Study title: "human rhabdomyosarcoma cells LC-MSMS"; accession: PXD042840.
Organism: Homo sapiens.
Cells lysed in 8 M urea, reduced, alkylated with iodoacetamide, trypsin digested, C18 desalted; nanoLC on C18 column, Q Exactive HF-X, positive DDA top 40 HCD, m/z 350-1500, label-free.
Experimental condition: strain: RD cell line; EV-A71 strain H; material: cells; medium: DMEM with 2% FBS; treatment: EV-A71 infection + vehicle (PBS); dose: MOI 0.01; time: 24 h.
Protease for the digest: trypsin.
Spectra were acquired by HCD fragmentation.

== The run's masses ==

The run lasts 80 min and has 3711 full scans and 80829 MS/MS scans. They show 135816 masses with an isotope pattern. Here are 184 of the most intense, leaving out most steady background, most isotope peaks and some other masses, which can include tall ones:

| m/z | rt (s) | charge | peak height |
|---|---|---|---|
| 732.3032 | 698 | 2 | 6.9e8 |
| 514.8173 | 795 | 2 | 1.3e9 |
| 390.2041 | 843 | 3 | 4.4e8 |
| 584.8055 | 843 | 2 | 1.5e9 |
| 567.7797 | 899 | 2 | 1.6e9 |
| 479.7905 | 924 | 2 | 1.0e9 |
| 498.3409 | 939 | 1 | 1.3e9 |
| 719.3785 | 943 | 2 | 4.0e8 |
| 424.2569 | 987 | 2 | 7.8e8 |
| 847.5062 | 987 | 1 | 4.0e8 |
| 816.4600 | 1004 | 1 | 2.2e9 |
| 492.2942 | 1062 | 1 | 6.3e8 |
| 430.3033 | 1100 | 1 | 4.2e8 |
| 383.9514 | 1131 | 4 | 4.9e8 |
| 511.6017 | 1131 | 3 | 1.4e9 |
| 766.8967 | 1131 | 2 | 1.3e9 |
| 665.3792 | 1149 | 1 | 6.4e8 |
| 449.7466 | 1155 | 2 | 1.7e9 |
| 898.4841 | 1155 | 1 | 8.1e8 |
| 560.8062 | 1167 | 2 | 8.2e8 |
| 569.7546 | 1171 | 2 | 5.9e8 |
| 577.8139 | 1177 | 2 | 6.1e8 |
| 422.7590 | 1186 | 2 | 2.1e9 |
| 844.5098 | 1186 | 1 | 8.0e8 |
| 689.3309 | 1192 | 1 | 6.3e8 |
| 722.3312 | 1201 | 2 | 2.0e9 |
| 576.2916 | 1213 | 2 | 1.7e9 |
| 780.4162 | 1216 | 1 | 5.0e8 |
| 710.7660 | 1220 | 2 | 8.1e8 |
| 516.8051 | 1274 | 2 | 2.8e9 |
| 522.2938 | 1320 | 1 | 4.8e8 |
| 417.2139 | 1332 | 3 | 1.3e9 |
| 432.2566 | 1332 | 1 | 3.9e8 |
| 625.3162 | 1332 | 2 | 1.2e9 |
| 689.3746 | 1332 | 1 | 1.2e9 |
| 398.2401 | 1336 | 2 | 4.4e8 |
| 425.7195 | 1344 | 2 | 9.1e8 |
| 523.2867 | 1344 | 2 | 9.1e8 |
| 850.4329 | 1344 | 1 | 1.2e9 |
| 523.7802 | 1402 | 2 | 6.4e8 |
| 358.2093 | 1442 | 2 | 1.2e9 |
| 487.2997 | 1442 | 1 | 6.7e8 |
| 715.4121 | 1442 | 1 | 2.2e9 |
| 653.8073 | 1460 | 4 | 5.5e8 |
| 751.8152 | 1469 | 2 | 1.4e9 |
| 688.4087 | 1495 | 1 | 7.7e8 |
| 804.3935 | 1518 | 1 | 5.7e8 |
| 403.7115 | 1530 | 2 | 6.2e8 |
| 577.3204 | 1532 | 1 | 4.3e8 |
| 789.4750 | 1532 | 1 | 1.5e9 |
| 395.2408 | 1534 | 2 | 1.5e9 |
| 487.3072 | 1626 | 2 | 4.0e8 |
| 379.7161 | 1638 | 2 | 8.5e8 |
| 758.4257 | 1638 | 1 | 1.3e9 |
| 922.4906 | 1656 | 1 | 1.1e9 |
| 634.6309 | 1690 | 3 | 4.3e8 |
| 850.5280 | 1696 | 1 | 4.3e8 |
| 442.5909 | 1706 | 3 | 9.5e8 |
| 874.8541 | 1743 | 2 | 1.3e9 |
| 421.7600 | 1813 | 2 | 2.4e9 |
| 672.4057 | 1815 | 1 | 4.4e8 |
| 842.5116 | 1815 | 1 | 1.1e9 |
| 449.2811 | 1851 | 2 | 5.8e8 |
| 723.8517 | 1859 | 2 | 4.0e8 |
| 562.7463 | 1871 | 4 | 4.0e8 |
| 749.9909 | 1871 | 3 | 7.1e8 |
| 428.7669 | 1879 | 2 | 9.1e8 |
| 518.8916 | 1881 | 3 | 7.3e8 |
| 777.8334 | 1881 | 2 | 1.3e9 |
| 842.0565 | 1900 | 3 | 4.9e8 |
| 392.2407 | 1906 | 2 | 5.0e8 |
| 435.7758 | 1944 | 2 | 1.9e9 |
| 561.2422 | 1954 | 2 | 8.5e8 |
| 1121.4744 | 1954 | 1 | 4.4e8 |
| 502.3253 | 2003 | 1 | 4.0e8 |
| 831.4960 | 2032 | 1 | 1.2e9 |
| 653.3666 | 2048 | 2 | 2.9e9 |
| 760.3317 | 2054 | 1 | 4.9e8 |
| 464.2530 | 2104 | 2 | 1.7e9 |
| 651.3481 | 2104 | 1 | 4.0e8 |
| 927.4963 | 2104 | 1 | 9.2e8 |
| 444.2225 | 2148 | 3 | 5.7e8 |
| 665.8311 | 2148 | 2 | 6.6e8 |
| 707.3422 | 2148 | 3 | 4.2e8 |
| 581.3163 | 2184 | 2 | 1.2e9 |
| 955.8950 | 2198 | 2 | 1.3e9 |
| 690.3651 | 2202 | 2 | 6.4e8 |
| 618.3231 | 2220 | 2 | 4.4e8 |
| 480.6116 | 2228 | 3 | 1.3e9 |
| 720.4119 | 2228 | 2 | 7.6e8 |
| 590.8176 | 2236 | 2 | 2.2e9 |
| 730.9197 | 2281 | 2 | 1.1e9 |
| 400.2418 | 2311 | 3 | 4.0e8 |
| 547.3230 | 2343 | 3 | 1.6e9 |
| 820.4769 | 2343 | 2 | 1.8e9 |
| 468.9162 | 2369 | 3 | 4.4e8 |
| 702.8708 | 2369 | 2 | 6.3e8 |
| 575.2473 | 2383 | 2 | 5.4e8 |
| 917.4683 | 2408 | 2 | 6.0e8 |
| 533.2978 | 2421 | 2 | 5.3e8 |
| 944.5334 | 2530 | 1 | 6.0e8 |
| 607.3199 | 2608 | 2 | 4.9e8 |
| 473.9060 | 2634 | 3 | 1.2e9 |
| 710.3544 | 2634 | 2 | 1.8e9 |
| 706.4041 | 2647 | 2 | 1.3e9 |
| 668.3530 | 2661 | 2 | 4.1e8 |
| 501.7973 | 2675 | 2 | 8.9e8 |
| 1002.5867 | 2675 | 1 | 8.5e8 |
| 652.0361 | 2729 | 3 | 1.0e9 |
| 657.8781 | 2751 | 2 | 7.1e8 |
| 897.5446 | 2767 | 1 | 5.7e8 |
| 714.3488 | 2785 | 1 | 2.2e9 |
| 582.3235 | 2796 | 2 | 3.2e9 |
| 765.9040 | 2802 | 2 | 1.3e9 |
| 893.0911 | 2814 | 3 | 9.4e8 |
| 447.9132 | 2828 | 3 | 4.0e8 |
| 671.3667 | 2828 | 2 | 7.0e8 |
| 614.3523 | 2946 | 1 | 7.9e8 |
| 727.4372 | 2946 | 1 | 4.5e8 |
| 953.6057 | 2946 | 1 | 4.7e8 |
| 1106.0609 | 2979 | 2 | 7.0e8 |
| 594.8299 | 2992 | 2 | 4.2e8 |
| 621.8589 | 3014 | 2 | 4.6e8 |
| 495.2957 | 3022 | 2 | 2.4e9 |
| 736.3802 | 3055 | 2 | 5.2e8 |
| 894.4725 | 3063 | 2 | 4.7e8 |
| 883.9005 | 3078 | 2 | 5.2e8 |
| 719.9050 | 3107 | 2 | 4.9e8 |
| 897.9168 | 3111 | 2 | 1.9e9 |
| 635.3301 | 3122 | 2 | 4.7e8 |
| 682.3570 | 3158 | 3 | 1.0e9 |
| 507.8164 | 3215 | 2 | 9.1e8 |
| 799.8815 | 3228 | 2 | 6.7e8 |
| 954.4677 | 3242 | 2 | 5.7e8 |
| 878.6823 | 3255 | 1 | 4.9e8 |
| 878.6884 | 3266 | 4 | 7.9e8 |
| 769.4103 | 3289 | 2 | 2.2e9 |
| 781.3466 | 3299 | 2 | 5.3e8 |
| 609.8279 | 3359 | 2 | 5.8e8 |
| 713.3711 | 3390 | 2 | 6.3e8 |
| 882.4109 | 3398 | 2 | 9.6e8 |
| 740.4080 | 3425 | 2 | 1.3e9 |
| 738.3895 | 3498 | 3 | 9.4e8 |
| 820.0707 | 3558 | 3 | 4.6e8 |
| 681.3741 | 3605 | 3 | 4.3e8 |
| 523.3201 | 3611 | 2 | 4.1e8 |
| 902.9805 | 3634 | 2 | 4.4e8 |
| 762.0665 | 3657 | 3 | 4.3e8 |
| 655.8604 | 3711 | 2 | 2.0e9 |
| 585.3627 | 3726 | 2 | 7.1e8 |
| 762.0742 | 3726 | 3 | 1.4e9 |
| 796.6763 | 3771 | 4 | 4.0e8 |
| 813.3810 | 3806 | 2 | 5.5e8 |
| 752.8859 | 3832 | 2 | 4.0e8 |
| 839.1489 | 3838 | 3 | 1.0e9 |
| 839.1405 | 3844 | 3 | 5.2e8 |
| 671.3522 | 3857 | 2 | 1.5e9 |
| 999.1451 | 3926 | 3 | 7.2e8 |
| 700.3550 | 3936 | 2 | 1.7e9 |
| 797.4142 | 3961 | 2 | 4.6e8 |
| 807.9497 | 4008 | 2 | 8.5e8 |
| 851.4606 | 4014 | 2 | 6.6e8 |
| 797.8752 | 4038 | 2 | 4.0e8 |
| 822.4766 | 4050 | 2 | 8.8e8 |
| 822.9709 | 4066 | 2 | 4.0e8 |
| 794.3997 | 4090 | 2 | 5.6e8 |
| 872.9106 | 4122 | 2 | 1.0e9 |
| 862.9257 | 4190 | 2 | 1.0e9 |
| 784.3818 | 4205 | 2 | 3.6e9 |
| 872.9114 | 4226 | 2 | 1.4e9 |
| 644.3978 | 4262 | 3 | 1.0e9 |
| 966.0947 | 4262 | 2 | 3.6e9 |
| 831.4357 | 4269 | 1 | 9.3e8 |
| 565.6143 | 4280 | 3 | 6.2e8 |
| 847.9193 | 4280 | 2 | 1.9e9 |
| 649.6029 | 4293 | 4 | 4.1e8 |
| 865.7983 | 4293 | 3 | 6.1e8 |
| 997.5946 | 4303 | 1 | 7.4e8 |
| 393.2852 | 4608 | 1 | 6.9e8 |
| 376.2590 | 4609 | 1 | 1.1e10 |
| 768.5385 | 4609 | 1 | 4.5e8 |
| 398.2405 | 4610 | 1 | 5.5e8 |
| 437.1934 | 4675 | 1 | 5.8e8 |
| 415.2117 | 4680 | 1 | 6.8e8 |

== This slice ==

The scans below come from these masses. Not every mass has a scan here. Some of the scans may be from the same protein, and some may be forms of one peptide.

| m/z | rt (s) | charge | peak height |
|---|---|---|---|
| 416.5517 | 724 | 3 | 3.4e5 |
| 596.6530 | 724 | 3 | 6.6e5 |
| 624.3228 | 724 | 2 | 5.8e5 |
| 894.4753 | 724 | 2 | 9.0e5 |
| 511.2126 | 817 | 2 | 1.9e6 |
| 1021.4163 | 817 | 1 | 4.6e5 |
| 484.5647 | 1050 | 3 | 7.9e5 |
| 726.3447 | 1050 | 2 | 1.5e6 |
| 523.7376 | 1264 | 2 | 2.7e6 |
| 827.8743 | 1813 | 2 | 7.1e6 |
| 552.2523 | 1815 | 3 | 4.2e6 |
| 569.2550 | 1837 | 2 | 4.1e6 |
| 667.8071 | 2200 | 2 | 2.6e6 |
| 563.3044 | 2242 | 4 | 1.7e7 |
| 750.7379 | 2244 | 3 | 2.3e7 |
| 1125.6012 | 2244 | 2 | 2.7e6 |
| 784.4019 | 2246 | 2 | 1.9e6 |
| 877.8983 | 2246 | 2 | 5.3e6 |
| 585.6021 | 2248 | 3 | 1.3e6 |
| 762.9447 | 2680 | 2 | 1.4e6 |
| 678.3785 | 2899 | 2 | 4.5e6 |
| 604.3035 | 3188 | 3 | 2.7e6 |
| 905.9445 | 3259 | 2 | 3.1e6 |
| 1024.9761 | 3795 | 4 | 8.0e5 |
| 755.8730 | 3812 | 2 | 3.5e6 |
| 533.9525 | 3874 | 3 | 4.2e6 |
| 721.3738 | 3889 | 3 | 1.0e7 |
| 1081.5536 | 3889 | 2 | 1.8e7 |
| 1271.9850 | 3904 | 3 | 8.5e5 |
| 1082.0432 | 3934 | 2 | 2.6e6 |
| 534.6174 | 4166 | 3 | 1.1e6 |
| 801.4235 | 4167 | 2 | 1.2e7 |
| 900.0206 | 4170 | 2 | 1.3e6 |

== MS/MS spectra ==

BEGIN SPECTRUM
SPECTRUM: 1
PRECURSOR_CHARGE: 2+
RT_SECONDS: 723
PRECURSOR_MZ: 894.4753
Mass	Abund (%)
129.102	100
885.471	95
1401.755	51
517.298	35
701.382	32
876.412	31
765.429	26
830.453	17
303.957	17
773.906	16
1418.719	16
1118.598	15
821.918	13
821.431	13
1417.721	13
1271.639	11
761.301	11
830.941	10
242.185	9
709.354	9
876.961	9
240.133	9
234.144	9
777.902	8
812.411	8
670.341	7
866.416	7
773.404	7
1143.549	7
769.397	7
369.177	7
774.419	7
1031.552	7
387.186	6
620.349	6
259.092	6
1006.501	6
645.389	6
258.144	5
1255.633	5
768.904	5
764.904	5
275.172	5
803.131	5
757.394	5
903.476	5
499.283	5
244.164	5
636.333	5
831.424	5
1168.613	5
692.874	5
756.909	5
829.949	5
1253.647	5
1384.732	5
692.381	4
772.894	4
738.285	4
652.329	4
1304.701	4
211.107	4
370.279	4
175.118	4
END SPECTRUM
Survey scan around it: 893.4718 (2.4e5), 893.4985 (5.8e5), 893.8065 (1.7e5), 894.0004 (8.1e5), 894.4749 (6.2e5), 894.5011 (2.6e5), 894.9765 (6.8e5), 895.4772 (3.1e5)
Peak assignments: y_2 234.144 | y_5 517.298 | y_6 645.389 | y_8 903.476 | y_10 1118.598 | y_12 1304.701 | y_13 1401.755 | y_13^2 701.382 | y_14^2 765.429 | y_15^2 829.949 | b_2 259.092 | b_3 387.186 | b_6 670.341 | b_8 885.471 | b_10 1143.549 | b_11 1271.639 | b_14^2 777.902 | y_1-18 129.102 | y_5-18 499.283 | y_13-17 1384.732 | y_13-18^2 692.381 | y_13-17^2 692.874 | y_14-17^2 756.909 | b_3-18 369.177 | b_6-18 652.329 | b_14-18^2 768.904 | b_15-18^2 812.411 | internal-EK-18 240.133 | internal-EK 258.144
Interpretation: EEKPSVSKEEKPSVSK (high)

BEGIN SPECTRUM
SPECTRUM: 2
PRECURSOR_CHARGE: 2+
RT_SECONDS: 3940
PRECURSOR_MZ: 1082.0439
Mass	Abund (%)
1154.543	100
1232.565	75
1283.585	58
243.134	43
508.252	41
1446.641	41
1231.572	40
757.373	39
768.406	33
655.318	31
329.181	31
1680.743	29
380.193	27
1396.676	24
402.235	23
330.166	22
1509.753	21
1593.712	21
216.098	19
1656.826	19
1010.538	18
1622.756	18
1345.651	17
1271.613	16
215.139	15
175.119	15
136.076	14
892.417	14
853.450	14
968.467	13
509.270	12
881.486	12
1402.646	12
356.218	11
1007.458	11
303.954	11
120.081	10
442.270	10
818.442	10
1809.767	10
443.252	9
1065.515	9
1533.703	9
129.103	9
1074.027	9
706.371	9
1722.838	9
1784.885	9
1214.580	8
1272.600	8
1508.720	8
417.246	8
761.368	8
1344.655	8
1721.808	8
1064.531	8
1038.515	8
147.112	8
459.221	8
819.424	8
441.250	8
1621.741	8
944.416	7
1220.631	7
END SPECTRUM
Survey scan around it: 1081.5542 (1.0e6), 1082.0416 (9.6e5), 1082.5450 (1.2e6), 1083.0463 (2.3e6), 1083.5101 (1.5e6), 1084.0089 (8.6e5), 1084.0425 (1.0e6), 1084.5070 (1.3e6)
Peak assignments: y_1 175.119 | y_3 417.246 | y_6 761.368 | y_7 892.417 | y_8 1007.458 | y_10 1232.565 | y_11 1345.651 | y_12 1508.720 | y_13 1622.756 | y_14 1721.808 | b_2 216.098 | b_3 329.181 | b_4 442.270 | b_7 818.442 | imm Y 136.076
Interpretation: TNLIVNYLPQN[Deamidated]MTQDELR (high)

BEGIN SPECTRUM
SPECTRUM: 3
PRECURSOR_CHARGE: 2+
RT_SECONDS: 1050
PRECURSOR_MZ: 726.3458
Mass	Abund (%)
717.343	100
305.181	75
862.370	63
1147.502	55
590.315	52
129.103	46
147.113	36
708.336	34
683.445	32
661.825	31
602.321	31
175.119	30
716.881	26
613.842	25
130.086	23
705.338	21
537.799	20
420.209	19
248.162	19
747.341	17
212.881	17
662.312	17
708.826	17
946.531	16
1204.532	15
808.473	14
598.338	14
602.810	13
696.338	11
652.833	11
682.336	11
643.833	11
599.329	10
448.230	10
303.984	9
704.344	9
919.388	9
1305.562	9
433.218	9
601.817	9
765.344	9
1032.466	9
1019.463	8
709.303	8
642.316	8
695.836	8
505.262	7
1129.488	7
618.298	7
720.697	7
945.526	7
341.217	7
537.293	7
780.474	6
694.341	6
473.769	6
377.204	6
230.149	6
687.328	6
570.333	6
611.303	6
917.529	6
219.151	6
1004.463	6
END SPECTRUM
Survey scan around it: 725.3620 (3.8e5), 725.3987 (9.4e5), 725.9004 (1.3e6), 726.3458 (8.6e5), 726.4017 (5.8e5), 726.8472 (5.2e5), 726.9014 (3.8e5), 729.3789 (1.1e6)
Peak assignments: y_1 147.113 | y_2 248.162 | y_3 305.181 | y_4 420.209 | y_6 590.315 | y_7 705.338 | y_10 1019.463 | y_12^2 661.825 | b_3 433.218 | b_5 618.298 | b_6 747.341 | b_7 862.370 | b_8 919.388 | b_9 1032.466 | b_10 1147.502 | b_11 1204.532 | b_12 1305.562 | y_1-18 129.103 | y_1-17 130.086 | y_2-18 230.149 | y_7-18 687.328 | b_10-18 1129.488 | precursor-18^2 717.343
Interpretation: EFRGQEN[Deamidated]GLDGTK (high)

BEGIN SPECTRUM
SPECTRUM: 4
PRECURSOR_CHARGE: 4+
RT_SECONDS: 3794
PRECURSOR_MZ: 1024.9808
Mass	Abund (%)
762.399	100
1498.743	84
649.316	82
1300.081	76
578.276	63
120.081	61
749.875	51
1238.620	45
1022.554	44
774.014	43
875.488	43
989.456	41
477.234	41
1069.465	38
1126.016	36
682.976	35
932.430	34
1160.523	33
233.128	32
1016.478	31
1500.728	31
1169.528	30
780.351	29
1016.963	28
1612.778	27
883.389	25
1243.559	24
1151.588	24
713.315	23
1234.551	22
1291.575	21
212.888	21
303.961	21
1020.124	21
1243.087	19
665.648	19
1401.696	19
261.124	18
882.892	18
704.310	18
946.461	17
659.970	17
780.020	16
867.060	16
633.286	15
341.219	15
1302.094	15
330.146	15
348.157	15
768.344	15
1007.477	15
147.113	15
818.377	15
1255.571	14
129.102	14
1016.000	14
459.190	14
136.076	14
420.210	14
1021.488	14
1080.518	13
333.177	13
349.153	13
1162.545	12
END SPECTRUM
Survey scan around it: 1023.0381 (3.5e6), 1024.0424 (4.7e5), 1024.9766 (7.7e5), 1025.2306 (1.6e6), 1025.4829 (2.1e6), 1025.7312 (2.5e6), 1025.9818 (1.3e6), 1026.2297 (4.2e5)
Peak assignments: y_1 147.113 | y_3 333.177 | y_4 420.210 | y_5 477.234 | y_6 578.276 | y_7 649.316 | y_8 762.399 | y_9 875.488 | y_10 1022.554 | y_11 1151.588 | y_12 1238.620 | y_13 1401.696 | y_14 1498.743 | y_14^2 749.875 | y_15 1612.778 | b_6 633.286 | b_12 1255.571 | b_16^2 818.377 | b_17^2 882.892 | b_18^2 932.430 | b_19^2 989.456 | b_19^3 659.970 | b_20^2 1069.465 | b_20^3 713.315 | b_21^2 1126.016 | b_22^2 1169.528 | b_22^3 780.020 | b_24^2 1300.081 | b_24^3 867.060 | y_1-18 129.102 | b_22-18^2 1160.523 | b_23-17^2 1234.551 | b_24-17^2 1291.575 | internal-PY-28 233.128 | internal-PY 261.124 | internal-PYS-18 330.146 | internal-PYS 348.157 | internal-SFN 349.153 | imm F 120.081 | imm Y 136.076 | b_22^3 isotope 780.351 | b_17^2 isotope 883.389
Interpretation: SN[Deamidated]NTSKPSHSVDAHTAEVNC[Carbamidomethyl]LSFNPYSEFILATGSADK (low); or SNN[Deamidated]TSKPSHSVDAHTAEVNC[Carbamidomethyl]LSFNPYSEFILATGSADK (very low)
Same sequence; the site is what is uncertain.

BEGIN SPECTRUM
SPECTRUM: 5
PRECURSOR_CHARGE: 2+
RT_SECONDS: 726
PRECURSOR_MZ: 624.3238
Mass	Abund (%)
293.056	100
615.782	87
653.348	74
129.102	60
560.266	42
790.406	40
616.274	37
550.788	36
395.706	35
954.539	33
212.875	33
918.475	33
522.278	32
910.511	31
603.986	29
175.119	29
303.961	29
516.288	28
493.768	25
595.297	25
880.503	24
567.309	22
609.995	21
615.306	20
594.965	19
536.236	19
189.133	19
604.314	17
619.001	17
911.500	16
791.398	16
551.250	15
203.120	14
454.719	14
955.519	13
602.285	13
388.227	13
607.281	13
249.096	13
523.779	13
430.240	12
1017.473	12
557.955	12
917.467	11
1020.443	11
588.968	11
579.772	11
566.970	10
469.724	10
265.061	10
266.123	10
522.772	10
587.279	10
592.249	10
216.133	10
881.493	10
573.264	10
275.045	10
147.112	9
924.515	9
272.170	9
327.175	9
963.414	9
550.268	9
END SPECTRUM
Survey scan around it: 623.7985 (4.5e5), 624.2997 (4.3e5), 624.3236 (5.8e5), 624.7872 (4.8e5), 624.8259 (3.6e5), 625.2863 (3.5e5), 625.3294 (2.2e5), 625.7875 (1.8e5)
Peak assignments: y_1 189.133 | y_3 388.227 | y_4 516.288 | y_5 653.348 | y_5^2 327.175 | y_6 790.406 | y_6^2 395.706 | y_8^2 493.768 | y_9^2 522.278 | y_10^2 550.788 | b_6 595.297
Interpretation: FGGPVHHQAQR[Methyl] (fairly high)

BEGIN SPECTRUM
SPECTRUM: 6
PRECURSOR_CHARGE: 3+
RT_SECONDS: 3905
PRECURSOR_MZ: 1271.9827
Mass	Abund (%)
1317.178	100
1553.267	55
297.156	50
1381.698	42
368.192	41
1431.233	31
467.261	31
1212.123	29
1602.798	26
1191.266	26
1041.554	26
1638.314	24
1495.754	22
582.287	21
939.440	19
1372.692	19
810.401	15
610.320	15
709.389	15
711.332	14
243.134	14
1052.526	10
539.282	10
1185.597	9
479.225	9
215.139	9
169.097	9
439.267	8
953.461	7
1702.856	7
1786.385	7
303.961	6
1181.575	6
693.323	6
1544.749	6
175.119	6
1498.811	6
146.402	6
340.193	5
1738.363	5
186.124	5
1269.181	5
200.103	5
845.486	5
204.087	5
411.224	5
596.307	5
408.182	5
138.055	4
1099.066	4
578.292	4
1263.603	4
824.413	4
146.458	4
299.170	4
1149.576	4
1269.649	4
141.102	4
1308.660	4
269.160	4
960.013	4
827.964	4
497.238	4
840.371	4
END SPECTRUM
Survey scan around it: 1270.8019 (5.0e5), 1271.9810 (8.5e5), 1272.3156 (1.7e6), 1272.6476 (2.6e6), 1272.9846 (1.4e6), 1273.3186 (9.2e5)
Peak assignments: y_1 175.119 | y_7 845.486 | y_13 1498.811 | y_14^2 827.964 | y_16^2 960.013 | y_17^2 1041.554 | y_18^2 1099.066 | y_20^2 1212.123 | y_22^2 1317.178 | y_23^2 1381.698 | y_24^2 1431.233 | y_25^2 1495.754 | y_26^2 1553.267 | y_27^2 1602.798 | y_28^2 1638.314 | y_31^2 1786.385 | y_31^3 1191.266 | b_2 243.134 | b_4 411.224 | b_5 539.282 | b_6 610.320 | b_7 709.389 | b_8 824.413 | b_9 953.461 | b_10 1052.526 | b_11 1181.575 | y_22-17^2 1308.660 | y_23-18^2 1372.692 | y_26-17^2 1544.749 | a_2 215.139 | internal-PA-28 141.102 | internal-PA 169.097 | internal-AQ 200.103 | internal-PAQ 297.156 | internal-QAV 299.170 | internal-PAQA 368.192 | internal-PAQAV 467.261 | internal-PAQAVD 582.287
Interpretation: IEPAQAVDEVEPLPEDYYTRPVNLTEVTTLQQR (high)

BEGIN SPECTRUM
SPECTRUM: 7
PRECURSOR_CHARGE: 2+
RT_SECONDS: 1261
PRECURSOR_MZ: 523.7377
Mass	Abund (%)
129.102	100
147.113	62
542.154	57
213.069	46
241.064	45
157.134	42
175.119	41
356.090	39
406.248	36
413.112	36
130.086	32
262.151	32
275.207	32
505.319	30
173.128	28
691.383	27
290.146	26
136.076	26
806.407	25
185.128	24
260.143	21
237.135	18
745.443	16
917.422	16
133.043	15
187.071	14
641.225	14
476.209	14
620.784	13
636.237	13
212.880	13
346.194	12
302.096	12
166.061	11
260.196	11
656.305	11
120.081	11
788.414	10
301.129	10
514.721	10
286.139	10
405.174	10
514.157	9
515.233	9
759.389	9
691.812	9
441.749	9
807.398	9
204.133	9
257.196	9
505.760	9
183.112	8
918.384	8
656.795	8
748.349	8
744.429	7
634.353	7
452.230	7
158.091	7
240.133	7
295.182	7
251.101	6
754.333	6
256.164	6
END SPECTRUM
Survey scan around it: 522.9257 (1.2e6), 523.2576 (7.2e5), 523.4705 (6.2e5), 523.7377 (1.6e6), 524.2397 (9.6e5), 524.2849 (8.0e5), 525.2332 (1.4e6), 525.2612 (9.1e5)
Peak assignments: y_1 147.113 | y_2 275.207 | y_3 406.248 | y_4 505.319 | y_5 634.353 | y_6 691.383 | y_6^2 346.194 | y_7 806.407 | y_8^2 452.230 | b_2 241.064 | b_3 356.090 | b_4 413.112 | b_5 542.154 | b_6 641.225 | y_1-18 129.102 | y_1-17 130.086 | y_2-18 257.196 | a_2 213.069 | a_5 514.157 | internal-GE 187.071 | internal-MK 260.143 | internal-GEV 286.139 | internal-DGE 302.096
Interpretation: C[Pyro-carbamidomethyl]PDGEVMKK (fairly high)

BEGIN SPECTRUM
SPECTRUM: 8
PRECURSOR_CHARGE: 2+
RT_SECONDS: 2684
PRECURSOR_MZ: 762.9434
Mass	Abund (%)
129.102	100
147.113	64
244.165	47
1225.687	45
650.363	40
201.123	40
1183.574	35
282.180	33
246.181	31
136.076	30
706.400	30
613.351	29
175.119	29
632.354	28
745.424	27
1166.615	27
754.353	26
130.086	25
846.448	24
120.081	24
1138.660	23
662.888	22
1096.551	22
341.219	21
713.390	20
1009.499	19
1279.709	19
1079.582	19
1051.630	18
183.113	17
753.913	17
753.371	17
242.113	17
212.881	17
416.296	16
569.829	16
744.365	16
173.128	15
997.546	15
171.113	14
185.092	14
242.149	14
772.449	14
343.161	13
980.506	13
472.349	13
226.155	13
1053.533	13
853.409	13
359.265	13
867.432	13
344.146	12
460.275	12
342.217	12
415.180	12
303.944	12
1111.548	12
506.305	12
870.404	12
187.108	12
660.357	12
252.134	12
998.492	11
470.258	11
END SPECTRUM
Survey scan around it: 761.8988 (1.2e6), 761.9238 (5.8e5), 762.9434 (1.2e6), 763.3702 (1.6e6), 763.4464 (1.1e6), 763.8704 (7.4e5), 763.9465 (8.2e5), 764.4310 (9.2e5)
Peak assignments: y_1 147.113 | y_2 246.181 | y_3 359.265 | y_4 472.349 | y_10 1051.630 | y_11 1138.660 | y_11^2 569.829 | y_12 1225.687 | y_12^2 613.351 | y_13^2 662.888 | y_14^2 706.400 | b_2 201.123 | b_9 853.409 | b_11 1053.533 | b_12 1166.615 | b_13 1279.709 | y_1-18 129.102 | y_1-17 130.086 | b_2-18 183.113 | b_3-18 282.180 | a_2 173.128
Interpretation: LSVSSGGQHTVLLVK (high)

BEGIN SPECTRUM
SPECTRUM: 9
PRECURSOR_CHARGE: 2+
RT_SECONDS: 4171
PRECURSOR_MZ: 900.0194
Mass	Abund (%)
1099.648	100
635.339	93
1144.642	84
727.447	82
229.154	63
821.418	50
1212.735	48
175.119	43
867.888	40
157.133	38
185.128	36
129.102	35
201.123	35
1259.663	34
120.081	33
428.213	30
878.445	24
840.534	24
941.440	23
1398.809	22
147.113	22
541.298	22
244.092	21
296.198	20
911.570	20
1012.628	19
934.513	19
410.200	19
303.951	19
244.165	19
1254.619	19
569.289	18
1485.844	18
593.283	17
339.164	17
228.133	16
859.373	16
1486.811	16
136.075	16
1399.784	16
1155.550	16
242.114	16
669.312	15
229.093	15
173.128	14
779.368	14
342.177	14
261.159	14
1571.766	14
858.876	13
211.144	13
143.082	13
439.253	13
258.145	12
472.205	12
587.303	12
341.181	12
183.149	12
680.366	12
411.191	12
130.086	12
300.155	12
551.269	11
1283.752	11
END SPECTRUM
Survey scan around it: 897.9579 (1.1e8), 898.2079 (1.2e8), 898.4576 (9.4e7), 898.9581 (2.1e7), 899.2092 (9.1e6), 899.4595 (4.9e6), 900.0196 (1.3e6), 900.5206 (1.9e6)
Peak assignments: y_1 175.119 | y_6 727.447 | y_7 840.534 | y_8 911.570 | y_9 1012.628 | y_10 1099.648 | y_11 1212.735 | y_12 1283.752 | y_13 1398.809 | y_14 1485.844 | b_2 201.123 | b_6 587.303 | b_3-18 296.198 | b_6-18 569.289 | a_2 173.128 | internal-N[Deamidated]AI 300.155
Interpretation: LSLSN[Deamidated]AISTALPLTQLR (high)

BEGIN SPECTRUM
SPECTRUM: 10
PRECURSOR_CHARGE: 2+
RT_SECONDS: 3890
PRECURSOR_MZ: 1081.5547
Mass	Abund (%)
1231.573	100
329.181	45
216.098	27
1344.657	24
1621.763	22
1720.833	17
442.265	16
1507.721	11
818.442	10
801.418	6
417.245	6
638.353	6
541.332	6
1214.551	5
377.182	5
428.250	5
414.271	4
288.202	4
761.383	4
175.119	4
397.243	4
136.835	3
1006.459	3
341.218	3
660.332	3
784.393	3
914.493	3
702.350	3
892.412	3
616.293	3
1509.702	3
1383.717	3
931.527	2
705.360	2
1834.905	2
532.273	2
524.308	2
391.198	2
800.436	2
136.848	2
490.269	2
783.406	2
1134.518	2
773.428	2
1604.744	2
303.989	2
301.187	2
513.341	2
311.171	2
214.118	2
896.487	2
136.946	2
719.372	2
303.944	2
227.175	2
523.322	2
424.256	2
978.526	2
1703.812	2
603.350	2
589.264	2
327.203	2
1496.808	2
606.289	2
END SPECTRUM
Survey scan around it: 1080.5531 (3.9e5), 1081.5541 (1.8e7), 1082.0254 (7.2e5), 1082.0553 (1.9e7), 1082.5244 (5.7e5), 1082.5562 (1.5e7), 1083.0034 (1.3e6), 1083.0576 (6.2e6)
Against scan 2, this peptide measures about 0.98 Da lighter. Recurring here: that scan's b_2, b_3, b_4, b_7, y_1, y_3, y_6 and y_7. Moved by the same mass: that scan's y_8 to 1006.459, y_10 to 1231.573, y_11 to 1344.657, y_12 to 1507.721, y_13 to 1621.763.
Peak assignments: y_1 175.119 | y_2 288.202 | y_3 417.245 | y_4 532.273 | y_5 660.332 | y_6 761.383 | y_7 892.412 | y_8 1006.459 | y_9 1134.518 | y_10 1231.573 | y_10^2 616.293 | y_11 1344.657 | y_12 1507.721 | y_13 1621.763 | y_14 1720.833 | b_2 216.098 | b_3 329.181 | b_4 442.265 | b_5 541.332 | b_7 818.442 | b_8 931.527 | y_10-17 1214.551 | y_13-17 1604.744 | y_14-17 1703.812 | b_3-18 311.171 | b_4-18 424.256 | b_5-18 523.322 | b_5-17 524.308 | b_6-17 638.353 | b_7-18 800.436 | b_7-17 801.418 | b_8-17 914.493 | b_12-18 1383.717 | a_3 301.187 | a_4 414.271 | a_5 513.341 | internal-VN 214.118 | internal-LI 227.175 | internal-IVN 327.203 | internal-NLI 341.218 | internal-VNY 377.182 | internal-NYL 391.198 | internal-IVNY 490.269
Interpretation: TNLIVNYLPQNMTQDELR (high)

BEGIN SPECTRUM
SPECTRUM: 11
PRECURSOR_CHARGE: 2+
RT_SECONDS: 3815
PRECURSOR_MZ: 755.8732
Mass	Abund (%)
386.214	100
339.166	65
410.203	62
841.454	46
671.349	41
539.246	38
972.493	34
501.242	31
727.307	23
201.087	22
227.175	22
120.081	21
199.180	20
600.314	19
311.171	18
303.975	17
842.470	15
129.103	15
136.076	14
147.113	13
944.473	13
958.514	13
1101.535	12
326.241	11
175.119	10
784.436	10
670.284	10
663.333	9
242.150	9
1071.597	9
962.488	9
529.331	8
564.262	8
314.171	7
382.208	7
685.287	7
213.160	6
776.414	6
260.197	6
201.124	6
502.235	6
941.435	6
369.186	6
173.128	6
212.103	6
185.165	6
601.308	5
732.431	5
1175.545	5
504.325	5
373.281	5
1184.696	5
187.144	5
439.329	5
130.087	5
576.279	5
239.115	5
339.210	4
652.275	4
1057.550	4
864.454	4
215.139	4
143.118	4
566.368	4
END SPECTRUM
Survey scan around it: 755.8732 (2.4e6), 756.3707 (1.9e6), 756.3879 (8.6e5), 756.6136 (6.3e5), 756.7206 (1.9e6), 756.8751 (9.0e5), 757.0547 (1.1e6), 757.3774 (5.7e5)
Peak assignments: y_1 175.119 | y_3 386.214 | y_4 501.242 | y_5 600.314 | y_6 671.349 | y_7 784.436 | y_8 841.454 | y_9 972.493 | y_10 1101.535 | b_3 339.166 | b_4 410.203 | b_5 539.246 | b_6 670.284 | b_7 727.307 | y_3-17 369.186 | b_6-18 652.275 | a_3 311.171 | a_4 382.208 | internal-AE 201.087 | internal-PN 212.103 | internal-GLA 242.150 | internal-LAE 314.171
Interpretation: [Gln->pyro-Glu]-QNLAEMGLAVDPNR (high)
Probable second peptide in the scan: LLVILATEQPLTAK/2 at m/z 755.47, with y_1 147.113 | b_2 227.175 | b_3 326.241 | b_4 439.329 | y_5 529.331 | y_11 1184.696

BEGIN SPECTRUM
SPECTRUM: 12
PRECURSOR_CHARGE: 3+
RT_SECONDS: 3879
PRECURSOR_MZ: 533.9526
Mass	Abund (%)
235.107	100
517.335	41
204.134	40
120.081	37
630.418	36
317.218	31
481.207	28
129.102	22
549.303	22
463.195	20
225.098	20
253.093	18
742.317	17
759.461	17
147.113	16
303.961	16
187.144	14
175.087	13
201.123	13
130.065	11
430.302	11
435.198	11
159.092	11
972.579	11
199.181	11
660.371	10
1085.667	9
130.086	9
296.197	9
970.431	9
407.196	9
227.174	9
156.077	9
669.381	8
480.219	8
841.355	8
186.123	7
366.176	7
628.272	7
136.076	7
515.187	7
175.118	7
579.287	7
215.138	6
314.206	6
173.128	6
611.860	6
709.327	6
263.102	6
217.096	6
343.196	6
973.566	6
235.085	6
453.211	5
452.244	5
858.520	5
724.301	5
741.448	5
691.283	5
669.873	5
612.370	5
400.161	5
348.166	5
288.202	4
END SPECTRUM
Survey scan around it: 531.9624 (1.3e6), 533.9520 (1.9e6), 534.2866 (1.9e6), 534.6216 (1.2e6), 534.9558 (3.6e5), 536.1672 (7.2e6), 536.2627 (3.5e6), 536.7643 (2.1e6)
Peak assignments: y_1 147.113 | y_2 204.134 | y_3 317.218 | y_4 430.302 | y_5 517.335 | y_6 630.418 | y_7 759.461 | y_8 858.520 | y_9 972.579 | y_10 1085.667 | y_11^2 611.860 | y_12^2 669.381 | b_2 263.102 | b_4 515.187 | b_5 628.272 | b_6 742.317 | b_8 970.431 | y_1-18 129.102 | y_1-17 130.086 | y_2-18 186.123 | y_7-18 741.448 | y_12-18^2 660.371 | b_6-18 724.301 | a_2 235.107 | internal-LS-28 173.128 | internal-LL-28 199.181 | internal-LS 201.123 | internal-N[Deamidated]H-28 225.098 | internal-LL 227.174 | internal-N[Deamidated]H 253.093 | internal-LSL-18 296.197 | internal-LSL 314.206 | internal-N[Deamidated]HI 366.176 | internal-FN[Deamidated]H 400.161 | internal-N[Deamidated]HIN 480.219 | imm F 120.081
Interpretation: DFN[Deamidated]HINVELSLLGK (high)

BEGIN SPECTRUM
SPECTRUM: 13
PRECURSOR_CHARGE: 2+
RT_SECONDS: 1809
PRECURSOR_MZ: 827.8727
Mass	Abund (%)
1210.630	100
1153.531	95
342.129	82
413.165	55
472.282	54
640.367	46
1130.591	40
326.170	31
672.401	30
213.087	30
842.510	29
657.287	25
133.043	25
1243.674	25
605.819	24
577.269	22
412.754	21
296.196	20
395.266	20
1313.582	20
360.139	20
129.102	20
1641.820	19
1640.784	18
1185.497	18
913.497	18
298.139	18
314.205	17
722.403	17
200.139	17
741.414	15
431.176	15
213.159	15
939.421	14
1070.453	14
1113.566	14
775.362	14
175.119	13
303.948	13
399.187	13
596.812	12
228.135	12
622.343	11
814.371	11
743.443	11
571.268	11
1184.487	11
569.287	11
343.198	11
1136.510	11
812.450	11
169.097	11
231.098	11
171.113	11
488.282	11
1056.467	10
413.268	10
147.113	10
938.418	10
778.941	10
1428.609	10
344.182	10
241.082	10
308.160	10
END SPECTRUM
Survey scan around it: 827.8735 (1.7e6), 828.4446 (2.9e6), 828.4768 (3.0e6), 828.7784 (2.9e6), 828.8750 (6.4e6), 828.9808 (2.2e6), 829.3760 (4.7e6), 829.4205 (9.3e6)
Peak assignments: y_1 175.119 | y_4 488.282 | y_7 775.362 | y_8 938.418 | y_10 1184.487 | b_2 228.135 | a_2 200.139
Interpretation: NLDKDMYGDDLEAR (fairly high)

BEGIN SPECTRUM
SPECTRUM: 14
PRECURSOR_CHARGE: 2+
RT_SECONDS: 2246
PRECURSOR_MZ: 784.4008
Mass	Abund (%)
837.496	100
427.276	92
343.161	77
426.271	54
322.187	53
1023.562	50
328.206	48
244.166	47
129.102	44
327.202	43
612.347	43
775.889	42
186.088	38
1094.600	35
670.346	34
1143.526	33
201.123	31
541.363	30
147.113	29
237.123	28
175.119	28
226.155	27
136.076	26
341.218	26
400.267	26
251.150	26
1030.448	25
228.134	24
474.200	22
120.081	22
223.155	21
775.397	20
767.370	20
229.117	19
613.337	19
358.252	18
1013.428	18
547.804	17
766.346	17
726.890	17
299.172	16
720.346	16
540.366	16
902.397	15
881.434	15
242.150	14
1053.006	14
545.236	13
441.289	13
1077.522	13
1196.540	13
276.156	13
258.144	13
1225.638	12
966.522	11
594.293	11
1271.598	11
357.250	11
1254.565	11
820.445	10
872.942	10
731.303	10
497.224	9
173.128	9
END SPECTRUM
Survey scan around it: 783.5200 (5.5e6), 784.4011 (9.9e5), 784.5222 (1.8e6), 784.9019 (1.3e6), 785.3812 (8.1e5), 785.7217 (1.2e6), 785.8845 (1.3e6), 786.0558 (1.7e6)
Peak assignments: y_1 147.113 | y_2 244.166 | y_3 400.267 | y_5 612.347 | y_7 837.496 | y_8 966.522 | y_9 1023.562 | y_10 1094.600 | y_10^2 547.804 | y_11 1225.638 | y_12^2 670.346 | y_13^2 726.890 | b_2 229.117 | b_3 343.161 | b_4 474.200 | b_5 545.236 | b_7 731.303 | y_1-18 129.102 | y_2-18 226.155 | a_2 201.123 | precursor-18^2 775.397 | precursor-17^2 775.889
Interpretation: DINMAGEPKPDRPK (high)

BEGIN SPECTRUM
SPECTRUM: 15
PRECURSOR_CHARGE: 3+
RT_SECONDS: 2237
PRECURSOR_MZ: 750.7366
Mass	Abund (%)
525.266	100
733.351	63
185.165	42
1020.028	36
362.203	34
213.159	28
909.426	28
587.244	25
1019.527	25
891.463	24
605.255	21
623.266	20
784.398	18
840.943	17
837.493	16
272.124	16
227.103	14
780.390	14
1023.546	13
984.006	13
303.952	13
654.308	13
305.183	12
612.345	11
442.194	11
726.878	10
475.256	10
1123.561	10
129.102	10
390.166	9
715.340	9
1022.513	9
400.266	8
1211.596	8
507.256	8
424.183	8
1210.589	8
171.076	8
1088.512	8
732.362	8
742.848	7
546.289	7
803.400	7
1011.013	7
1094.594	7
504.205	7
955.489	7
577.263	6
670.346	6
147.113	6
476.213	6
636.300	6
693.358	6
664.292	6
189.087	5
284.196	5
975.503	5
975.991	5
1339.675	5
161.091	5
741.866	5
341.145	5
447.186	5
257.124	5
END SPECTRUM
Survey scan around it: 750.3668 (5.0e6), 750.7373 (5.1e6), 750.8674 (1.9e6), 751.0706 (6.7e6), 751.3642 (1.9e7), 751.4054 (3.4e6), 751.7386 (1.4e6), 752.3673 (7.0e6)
Against scan 14, the neutral mass is about 682.40 Da heavier. Recurring here: scan 14's y_1, y_3, y_5, y_7, y_9, y_10, y_12^2 and y_13^2.
Peak assignments: y_1 147.113 | y_3 400.266 | y_5 612.345 | y_7 837.493 | y_9 1023.546 | y_10 1094.594 | y_12 1339.675 | y_12^2 670.346 | y_13^2 726.878 | y_14^2 784.398 | y_15^2 840.943 | y_16^2 891.463 | y_17^2 955.489 | y_18^2 984.006 | y_19^2 1019.527 | b_2 213.159 | b_3 284.196 | y_1-18 129.102 | y_8-17^2 475.256 | y_19-17^2 1011.013 | a_2 185.165 | internal-AGQ 257.124 | y_19^2 isotope 1020.028
Interpretation: VLAGQTLDINMAGEPKPDRPK (high)

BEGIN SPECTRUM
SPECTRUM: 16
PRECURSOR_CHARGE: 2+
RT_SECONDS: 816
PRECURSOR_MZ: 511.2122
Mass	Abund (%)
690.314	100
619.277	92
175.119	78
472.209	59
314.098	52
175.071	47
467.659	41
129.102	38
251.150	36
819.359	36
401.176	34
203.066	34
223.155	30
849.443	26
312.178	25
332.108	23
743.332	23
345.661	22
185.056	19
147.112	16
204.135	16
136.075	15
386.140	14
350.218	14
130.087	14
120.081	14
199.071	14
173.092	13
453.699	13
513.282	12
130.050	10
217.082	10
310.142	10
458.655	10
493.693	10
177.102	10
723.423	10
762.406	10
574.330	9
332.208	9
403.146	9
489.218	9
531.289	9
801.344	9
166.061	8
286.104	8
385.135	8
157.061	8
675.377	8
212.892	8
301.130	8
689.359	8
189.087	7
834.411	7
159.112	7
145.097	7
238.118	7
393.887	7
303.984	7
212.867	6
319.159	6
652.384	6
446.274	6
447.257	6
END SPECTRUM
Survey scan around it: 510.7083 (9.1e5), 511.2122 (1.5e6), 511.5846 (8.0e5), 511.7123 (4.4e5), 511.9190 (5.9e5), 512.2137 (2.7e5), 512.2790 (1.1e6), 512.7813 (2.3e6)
Peak assignments: y_1 175.119 | y_2 312.178 | y_3 472.209 | y_4 619.277 | y_4^2 310.142 | y_5 690.314 | y_5^2 345.661 | y_6 819.359 | y_7^2 453.699 | b_2 203.066 | b_3 332.108 | b_4 403.146 | y_6-18 801.344 | y_6-18^2 401.176 | b_2-18 185.056 | b_3-18 314.098 | b_4-18 385.135 | a_2 175.071 | internal-SE-28 189.087 | internal-SE-18 199.071 | internal-SE 217.082 | imm F 120.081
Interpretation: DSEAFC[Carbamidomethyl]HR (high)

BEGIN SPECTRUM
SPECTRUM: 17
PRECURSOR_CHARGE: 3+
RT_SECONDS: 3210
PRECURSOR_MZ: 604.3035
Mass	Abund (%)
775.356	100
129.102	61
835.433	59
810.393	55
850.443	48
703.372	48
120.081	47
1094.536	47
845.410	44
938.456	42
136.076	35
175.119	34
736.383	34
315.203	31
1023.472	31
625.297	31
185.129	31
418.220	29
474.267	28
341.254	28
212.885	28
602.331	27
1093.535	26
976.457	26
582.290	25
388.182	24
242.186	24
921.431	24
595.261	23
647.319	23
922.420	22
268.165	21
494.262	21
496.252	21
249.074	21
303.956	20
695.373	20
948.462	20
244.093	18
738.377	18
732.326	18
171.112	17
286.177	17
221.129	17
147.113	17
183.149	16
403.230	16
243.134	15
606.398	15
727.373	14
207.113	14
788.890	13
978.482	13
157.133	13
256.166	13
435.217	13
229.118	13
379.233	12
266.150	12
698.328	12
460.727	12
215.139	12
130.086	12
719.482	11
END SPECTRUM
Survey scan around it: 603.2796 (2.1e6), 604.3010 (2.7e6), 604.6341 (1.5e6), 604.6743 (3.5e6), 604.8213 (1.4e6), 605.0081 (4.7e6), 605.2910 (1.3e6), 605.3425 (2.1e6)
Peak assignments: y_1 175.119 | y_4 496.252 | y_5 625.297 | y_6 738.377 | y_7 835.433 | y_7^2 418.220 | y_13^2 788.890 | b_6 732.326 | b_7 845.410 | b_8 976.457 | y_8-18 948.462 | a_2 207.113 | imm F 120.081 | imm Y 136.076
Interpretation: SFPRDELMPLESAYR (fairly high)
Probable second peptide in the scan: LGVQDLFNSSK/2 at m/z 604.32, with y_1 147.113 | b_2 171.112 | y_4 435.217 | y_5 582.290 | y_6 695.373 | y_8 938.456

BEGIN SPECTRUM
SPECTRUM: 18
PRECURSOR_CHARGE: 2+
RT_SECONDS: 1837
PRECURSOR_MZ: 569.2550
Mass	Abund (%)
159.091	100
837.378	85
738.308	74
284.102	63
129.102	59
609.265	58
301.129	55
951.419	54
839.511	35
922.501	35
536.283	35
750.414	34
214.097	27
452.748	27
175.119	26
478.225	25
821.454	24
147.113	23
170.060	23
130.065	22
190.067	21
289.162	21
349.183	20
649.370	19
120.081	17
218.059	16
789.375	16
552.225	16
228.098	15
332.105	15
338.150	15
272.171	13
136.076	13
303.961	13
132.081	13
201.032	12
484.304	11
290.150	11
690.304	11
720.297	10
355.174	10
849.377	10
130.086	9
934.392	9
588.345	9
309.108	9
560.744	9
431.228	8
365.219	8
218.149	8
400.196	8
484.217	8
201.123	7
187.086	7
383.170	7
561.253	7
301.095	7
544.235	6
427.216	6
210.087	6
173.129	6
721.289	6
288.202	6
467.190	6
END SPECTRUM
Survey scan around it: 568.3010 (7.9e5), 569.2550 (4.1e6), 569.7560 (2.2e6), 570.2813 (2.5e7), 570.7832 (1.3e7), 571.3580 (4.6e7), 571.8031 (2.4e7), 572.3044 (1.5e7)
Peak assignments: y_1 175.119 | y_3 349.183 | y_4 478.225 | y_5 609.265 | y_6 738.308 | y_7 837.378 | y_8 951.419 | b_2 301.129 | b_3 400.196 | y_6-18 720.297 | y_8-17 934.392 | b_2-17 284.102 | b_3-17 383.170 | precursor-17^2 560.744 | imm W 159.091
Interpretation: WNVEMESSR (high)

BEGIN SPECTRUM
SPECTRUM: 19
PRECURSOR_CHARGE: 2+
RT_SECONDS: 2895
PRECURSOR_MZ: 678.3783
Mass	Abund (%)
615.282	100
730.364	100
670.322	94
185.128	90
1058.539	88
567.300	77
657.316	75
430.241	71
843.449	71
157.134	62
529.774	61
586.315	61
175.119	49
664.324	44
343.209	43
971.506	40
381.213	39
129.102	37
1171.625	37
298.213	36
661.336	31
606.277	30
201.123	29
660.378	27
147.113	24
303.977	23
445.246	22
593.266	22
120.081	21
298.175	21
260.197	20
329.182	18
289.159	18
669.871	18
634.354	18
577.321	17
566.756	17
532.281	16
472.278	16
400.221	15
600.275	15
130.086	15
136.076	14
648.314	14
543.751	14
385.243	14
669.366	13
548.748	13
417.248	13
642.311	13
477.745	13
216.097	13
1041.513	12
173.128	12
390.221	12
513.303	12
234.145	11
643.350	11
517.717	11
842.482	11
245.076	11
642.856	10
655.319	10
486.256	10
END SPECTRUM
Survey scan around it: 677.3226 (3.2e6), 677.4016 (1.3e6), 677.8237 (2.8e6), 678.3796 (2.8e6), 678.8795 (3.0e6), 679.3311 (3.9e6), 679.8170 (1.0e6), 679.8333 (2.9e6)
Peak assignments: y_1 175.119 | y_3 343.209 | y_4 430.241 | y_5 567.300 | y_6 730.364 | y_7 843.449 | y_8 971.506 | y_8^2 486.256 | y_9 1058.539 | y_9^2 529.774 | y_10 1171.625 | y_10^2 586.315 | y_11^2 642.856 | b_2 185.128 | b_3 298.213 | b_4 385.243 | b_5 513.303 | y_8-17^2 477.745 | y_9-17 1041.513 | a_2 157.134 | precursor-18^2 669.366 | internal-LS-28 173.128 | internal-LS 201.123 | internal-SQ 216.097 | internal-LSQ 329.182 | imm Y 136.076 | precursor-18^2 isotope 669.871
Interpretation: ALLSQLYHSPAR (high)

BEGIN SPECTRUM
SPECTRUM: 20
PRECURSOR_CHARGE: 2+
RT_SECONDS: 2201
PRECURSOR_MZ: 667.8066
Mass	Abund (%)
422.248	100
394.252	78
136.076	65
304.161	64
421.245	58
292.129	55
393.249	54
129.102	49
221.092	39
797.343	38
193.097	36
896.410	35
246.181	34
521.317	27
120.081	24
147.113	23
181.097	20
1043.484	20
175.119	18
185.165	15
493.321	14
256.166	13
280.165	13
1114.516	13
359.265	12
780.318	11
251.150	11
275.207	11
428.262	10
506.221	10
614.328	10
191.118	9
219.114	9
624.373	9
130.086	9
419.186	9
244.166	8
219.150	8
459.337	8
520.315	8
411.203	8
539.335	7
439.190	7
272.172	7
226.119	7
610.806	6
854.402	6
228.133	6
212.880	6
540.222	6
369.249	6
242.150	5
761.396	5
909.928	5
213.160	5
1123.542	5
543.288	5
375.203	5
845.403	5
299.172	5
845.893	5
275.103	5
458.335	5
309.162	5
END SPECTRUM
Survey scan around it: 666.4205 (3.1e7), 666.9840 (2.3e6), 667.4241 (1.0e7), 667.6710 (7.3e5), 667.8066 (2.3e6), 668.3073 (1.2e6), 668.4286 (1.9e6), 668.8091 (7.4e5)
Peak assignments: y_1 175.119 | y_2 304.161 | y_3 419.186 | y_4 506.221 | y_6 797.343 | y_7 896.410 | y_8 1043.484 | y_9 1114.516 | b_2 221.092 | b_3 292.129 | y_6-17 780.318 | a_2 193.097 | internal-FVQ 375.203 | imm F 120.081 | imm Y 136.076
Interpretation: GYAFVQYSN[Deamidated]ER (high)

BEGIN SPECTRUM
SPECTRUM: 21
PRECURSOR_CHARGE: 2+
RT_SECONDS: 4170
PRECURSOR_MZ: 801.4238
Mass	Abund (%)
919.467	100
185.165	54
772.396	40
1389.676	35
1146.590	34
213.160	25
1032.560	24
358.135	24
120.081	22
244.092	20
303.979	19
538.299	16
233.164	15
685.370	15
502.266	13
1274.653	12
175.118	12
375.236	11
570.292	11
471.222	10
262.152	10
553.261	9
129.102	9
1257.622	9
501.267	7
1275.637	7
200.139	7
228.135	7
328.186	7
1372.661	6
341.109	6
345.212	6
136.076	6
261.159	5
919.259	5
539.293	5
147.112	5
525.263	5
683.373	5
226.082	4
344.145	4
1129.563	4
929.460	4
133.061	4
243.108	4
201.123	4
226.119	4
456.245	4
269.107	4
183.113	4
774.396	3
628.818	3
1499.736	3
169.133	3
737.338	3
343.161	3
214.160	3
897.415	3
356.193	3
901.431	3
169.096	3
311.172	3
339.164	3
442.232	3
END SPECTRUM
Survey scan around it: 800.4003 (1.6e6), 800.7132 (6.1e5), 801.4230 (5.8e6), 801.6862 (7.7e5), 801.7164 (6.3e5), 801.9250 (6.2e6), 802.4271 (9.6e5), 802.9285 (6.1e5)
Peak assignments: y_1 175.118 | y_2 262.152 | y_3 375.236 | y_4 538.299 | y_5 685.370 | y_6 772.396 | y_7 919.467 | y_8 1032.560 | y_9 1146.590 | y_10 1274.653 | y_11 1389.676 | b_2 213.160 | b_3 328.186 | b_4 456.245 | b_5 570.292 | b_6 683.373 | y_9-17 1129.563 | y_10-17 1257.622 | y_10-18^2 628.818 | y_11-17 1372.661 | b_5-17 553.261 | a_2 185.165 | internal-LS-18 183.113 | internal-NI-28 200.139 | internal-LS 201.123 | internal-NI 228.135 | internal-IF-28 233.164 | internal-QN 243.108 | internal-DQ 244.092 | internal-IF 261.159 | internal-VDQ 343.161 | internal-QNI 356.193 | internal-DQN 358.135 | internal-DQNI 471.222 | imm F 120.081 | imm Y 136.076
Interpretation: LVDQNIFSFYLSR (high)

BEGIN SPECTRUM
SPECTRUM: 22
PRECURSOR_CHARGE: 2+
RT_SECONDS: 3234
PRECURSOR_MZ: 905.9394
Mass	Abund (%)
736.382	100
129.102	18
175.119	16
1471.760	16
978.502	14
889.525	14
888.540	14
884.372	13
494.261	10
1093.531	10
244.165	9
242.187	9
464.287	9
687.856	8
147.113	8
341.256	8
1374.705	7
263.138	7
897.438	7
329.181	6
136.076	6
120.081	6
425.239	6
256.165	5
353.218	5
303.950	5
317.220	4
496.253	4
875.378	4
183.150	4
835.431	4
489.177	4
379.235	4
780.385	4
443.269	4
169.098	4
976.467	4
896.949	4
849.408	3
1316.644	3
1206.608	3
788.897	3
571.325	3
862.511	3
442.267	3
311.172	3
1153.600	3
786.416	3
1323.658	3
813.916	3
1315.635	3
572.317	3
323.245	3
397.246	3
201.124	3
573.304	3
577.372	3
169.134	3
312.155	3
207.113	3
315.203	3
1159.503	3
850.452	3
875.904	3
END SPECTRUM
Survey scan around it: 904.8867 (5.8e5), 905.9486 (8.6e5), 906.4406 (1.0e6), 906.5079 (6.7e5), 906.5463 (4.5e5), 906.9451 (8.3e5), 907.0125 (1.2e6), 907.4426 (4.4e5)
The same neutral mass as scan 17, at another charge and at about the same time. Recurring here: scan 17's b_8, y_1, y_4, y_7 and y_13^2.
Peak assignments: y_1 175.119 | y_4 496.253 | y_7 835.431 | y_13^2 788.897 | b_8 976.467 | b_11 1315.635 | y_13-17^2 780.385 | a_2 207.113 | precursor-18^2 896.949 | precursor-17^2 897.438 | imm F 120.081 | imm Y 136.076 | b_11 isotope 1316.644
Interpretation: SFPRDELMPLESAYR (fairly high)

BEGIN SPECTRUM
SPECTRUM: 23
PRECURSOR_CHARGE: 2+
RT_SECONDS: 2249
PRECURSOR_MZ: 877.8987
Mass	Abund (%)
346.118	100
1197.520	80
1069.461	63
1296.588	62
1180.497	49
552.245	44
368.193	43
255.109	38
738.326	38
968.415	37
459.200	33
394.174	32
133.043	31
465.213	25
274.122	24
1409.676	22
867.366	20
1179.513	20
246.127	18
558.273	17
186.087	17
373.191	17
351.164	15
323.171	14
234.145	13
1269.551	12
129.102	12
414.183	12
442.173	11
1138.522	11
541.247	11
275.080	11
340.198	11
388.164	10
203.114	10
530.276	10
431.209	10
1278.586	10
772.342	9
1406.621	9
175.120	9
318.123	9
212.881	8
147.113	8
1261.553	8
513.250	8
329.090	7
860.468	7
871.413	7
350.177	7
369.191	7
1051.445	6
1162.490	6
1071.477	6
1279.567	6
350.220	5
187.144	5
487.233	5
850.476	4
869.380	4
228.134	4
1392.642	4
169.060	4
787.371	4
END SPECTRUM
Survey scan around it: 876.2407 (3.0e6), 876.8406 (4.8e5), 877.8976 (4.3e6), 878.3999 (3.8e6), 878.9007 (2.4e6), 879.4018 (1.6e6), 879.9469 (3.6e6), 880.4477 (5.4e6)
Peak assignments: y_1 147.113 | y_2 234.145 | y_3 394.174 | y_4 465.213 | y_5 552.245 | y_6 738.326 | y_7 867.366 | y_8 968.415 | y_9 1069.461 | y_10 1197.520 | y_11 1296.588 | y_12 1409.676 | b_2 186.087 | b_3 346.118 | b_4 459.200 | b_5 558.273 | b_7 787.371 | y_1-18 129.102 | y_9-18 1051.445 | y_10-18 1179.513 | y_10-17 1180.497 | y_11-18 1278.586 | y_11-17 1279.567 | y_12-17 1392.642 | b_2-17 169.060 | b_3-17 329.090 | b_4-17 442.173 | b_5-17 541.247 | a_3 318.123 | a_4 431.209 | a_5 530.276 | precursor-17^2 869.380 | internal-VQ 228.134 | internal-C[Carbamidomethyl]L-28 246.127 | internal-C[Carbamidomethyl]L 274.122 | internal-NC[Carbamidomethyl] 275.080 | internal-C[Carbamidomethyl]LV 373.191 | internal-NC[Carbamidomethyl]L 388.164 | internal-NC[Carbamidomethyl]LV 487.233 | imm C(cam) 133.043
Interpretation: ANC[Carbamidomethyl]LVQTTEWSAC[Carbamidomethyl]SK (high)

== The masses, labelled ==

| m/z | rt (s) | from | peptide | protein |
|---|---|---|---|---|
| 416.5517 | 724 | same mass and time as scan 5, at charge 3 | FGGPVHHQAQR[Methyl] | ELAVL1 |
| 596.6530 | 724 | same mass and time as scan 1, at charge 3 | EEKPSVSKEEKPSVSK | EPB41L2 |
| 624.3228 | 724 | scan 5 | FGGPVHHQAQR[Methyl] | ELAVL1 |
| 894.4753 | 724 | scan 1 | EEKPSVSKEEKPSVSK | EPB41L2 |
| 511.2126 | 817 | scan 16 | DSEAFC[Carbamidomethyl]HR | CRTAP |
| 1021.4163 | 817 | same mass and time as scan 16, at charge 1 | DSEAFC[Carbamidomethyl]HR | CRTAP |
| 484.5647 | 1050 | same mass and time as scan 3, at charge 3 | EFRGQEN[Deamidated]GLDGTK | UBAP2L |
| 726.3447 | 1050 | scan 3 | EFRGQEN[Deamidated]GLDGTK | UBAP2L |
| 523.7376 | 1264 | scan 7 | C[Pyro-carbamidomethyl]PDGEVMKK | CCN2 |
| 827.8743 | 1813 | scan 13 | NLDKDMYGDDLEAR | SNW1 |
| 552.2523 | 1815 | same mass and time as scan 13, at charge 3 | NLDKDMYGDDLEAR | SNW1 |
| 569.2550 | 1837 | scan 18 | WNVEMESSR | IWS1 |
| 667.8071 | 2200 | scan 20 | GYAFVQYSN[Deamidated]ER | RALY |
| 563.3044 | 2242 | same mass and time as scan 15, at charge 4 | VLAGQTLDINMAGEPKPDRPK | RALY |
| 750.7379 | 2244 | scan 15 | VLAGQTLDINMAGEPKPDRPK | RALY |
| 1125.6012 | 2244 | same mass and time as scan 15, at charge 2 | VLAGQTLDINMAGEPKPDRPK | RALY |
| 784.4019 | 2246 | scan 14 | DINMAGEPKPDRPK | RALY |
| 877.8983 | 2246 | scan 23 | ANC[Carbamidomethyl]LVQTTEWSAC[Carbamidomethyl]SK | CCN2 |
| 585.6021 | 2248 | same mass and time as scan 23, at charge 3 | ANC[Carbamidomethyl]LVQTTEWSAC[Carbamidomethyl]SK | CCN2 |
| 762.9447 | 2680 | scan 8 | LSVSSGGQHTVLLVK | RCC1 |
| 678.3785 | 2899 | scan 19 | ALLSQLYHSPAR | ELAVL1 |
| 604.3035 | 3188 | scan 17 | SFPRDELMPLESAYR | CRTAP |
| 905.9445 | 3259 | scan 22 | SFPRDELMPLESAYR | CRTAP |
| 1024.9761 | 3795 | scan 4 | SN[Deamidated]NTSKPSHSVDAHTAEVNC[Carbamidomethyl]LSFNPYSEFILATGSADK (site uncertain) | RBBP4 |
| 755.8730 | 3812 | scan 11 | [Gln->pyro-Glu]-QNLAEMGLAVDPNR | NOP16 |
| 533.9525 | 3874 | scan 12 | DFN[Deamidated]HINVELSLLGK | RPL9 |
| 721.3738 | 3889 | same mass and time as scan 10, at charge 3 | TNLIVNYLPQNMTQDELR | ELAVL1 |
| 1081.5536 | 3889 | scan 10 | TNLIVNYLPQNMTQDELR | ELAVL1 |
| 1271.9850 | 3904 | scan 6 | IEPAQAVDEVEPLPEDYYTRPVNLTEVTTLQQR | DCTN4 |
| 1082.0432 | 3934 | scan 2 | TNLIVNYLPQN[Deamidated]MTQDELR | ELAVL1 |
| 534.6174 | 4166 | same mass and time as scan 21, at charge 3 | LVDQNIFSFYLSR | CTSD |
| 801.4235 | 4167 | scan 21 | LVDQNIFSFYLSR | CTSD |
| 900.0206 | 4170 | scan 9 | LSLSN[Deamidated]AISTALPLTQLR | DYNC1H1 |

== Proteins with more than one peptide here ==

- Scans 2, 5, 10 and 19: 3 peptides of ELAV-like protein 1 (ELAVL1, Q15717). These scans cover residues 20-37, 194-205 and 207-217 of its 326 residues.
- Scans 7 and 23: 2 peptides of CCN family member 2 (CCN2, P29279). These scans cover residues 197-211 and 307-315 of its 349 residues.
- Scans 14, 15 and 20: 3 peptides of RNA-binding protein Raly (RALY, Q9UKM9). These scans cover residues 56-66 and 79-99 of its 306 residues.
- Scans 16, 17 and 22: 2 peptides of Cartilage-associated protein (CRTAP, O75718). These scans cover residues 35-49 and 79-86 of its 401 residues.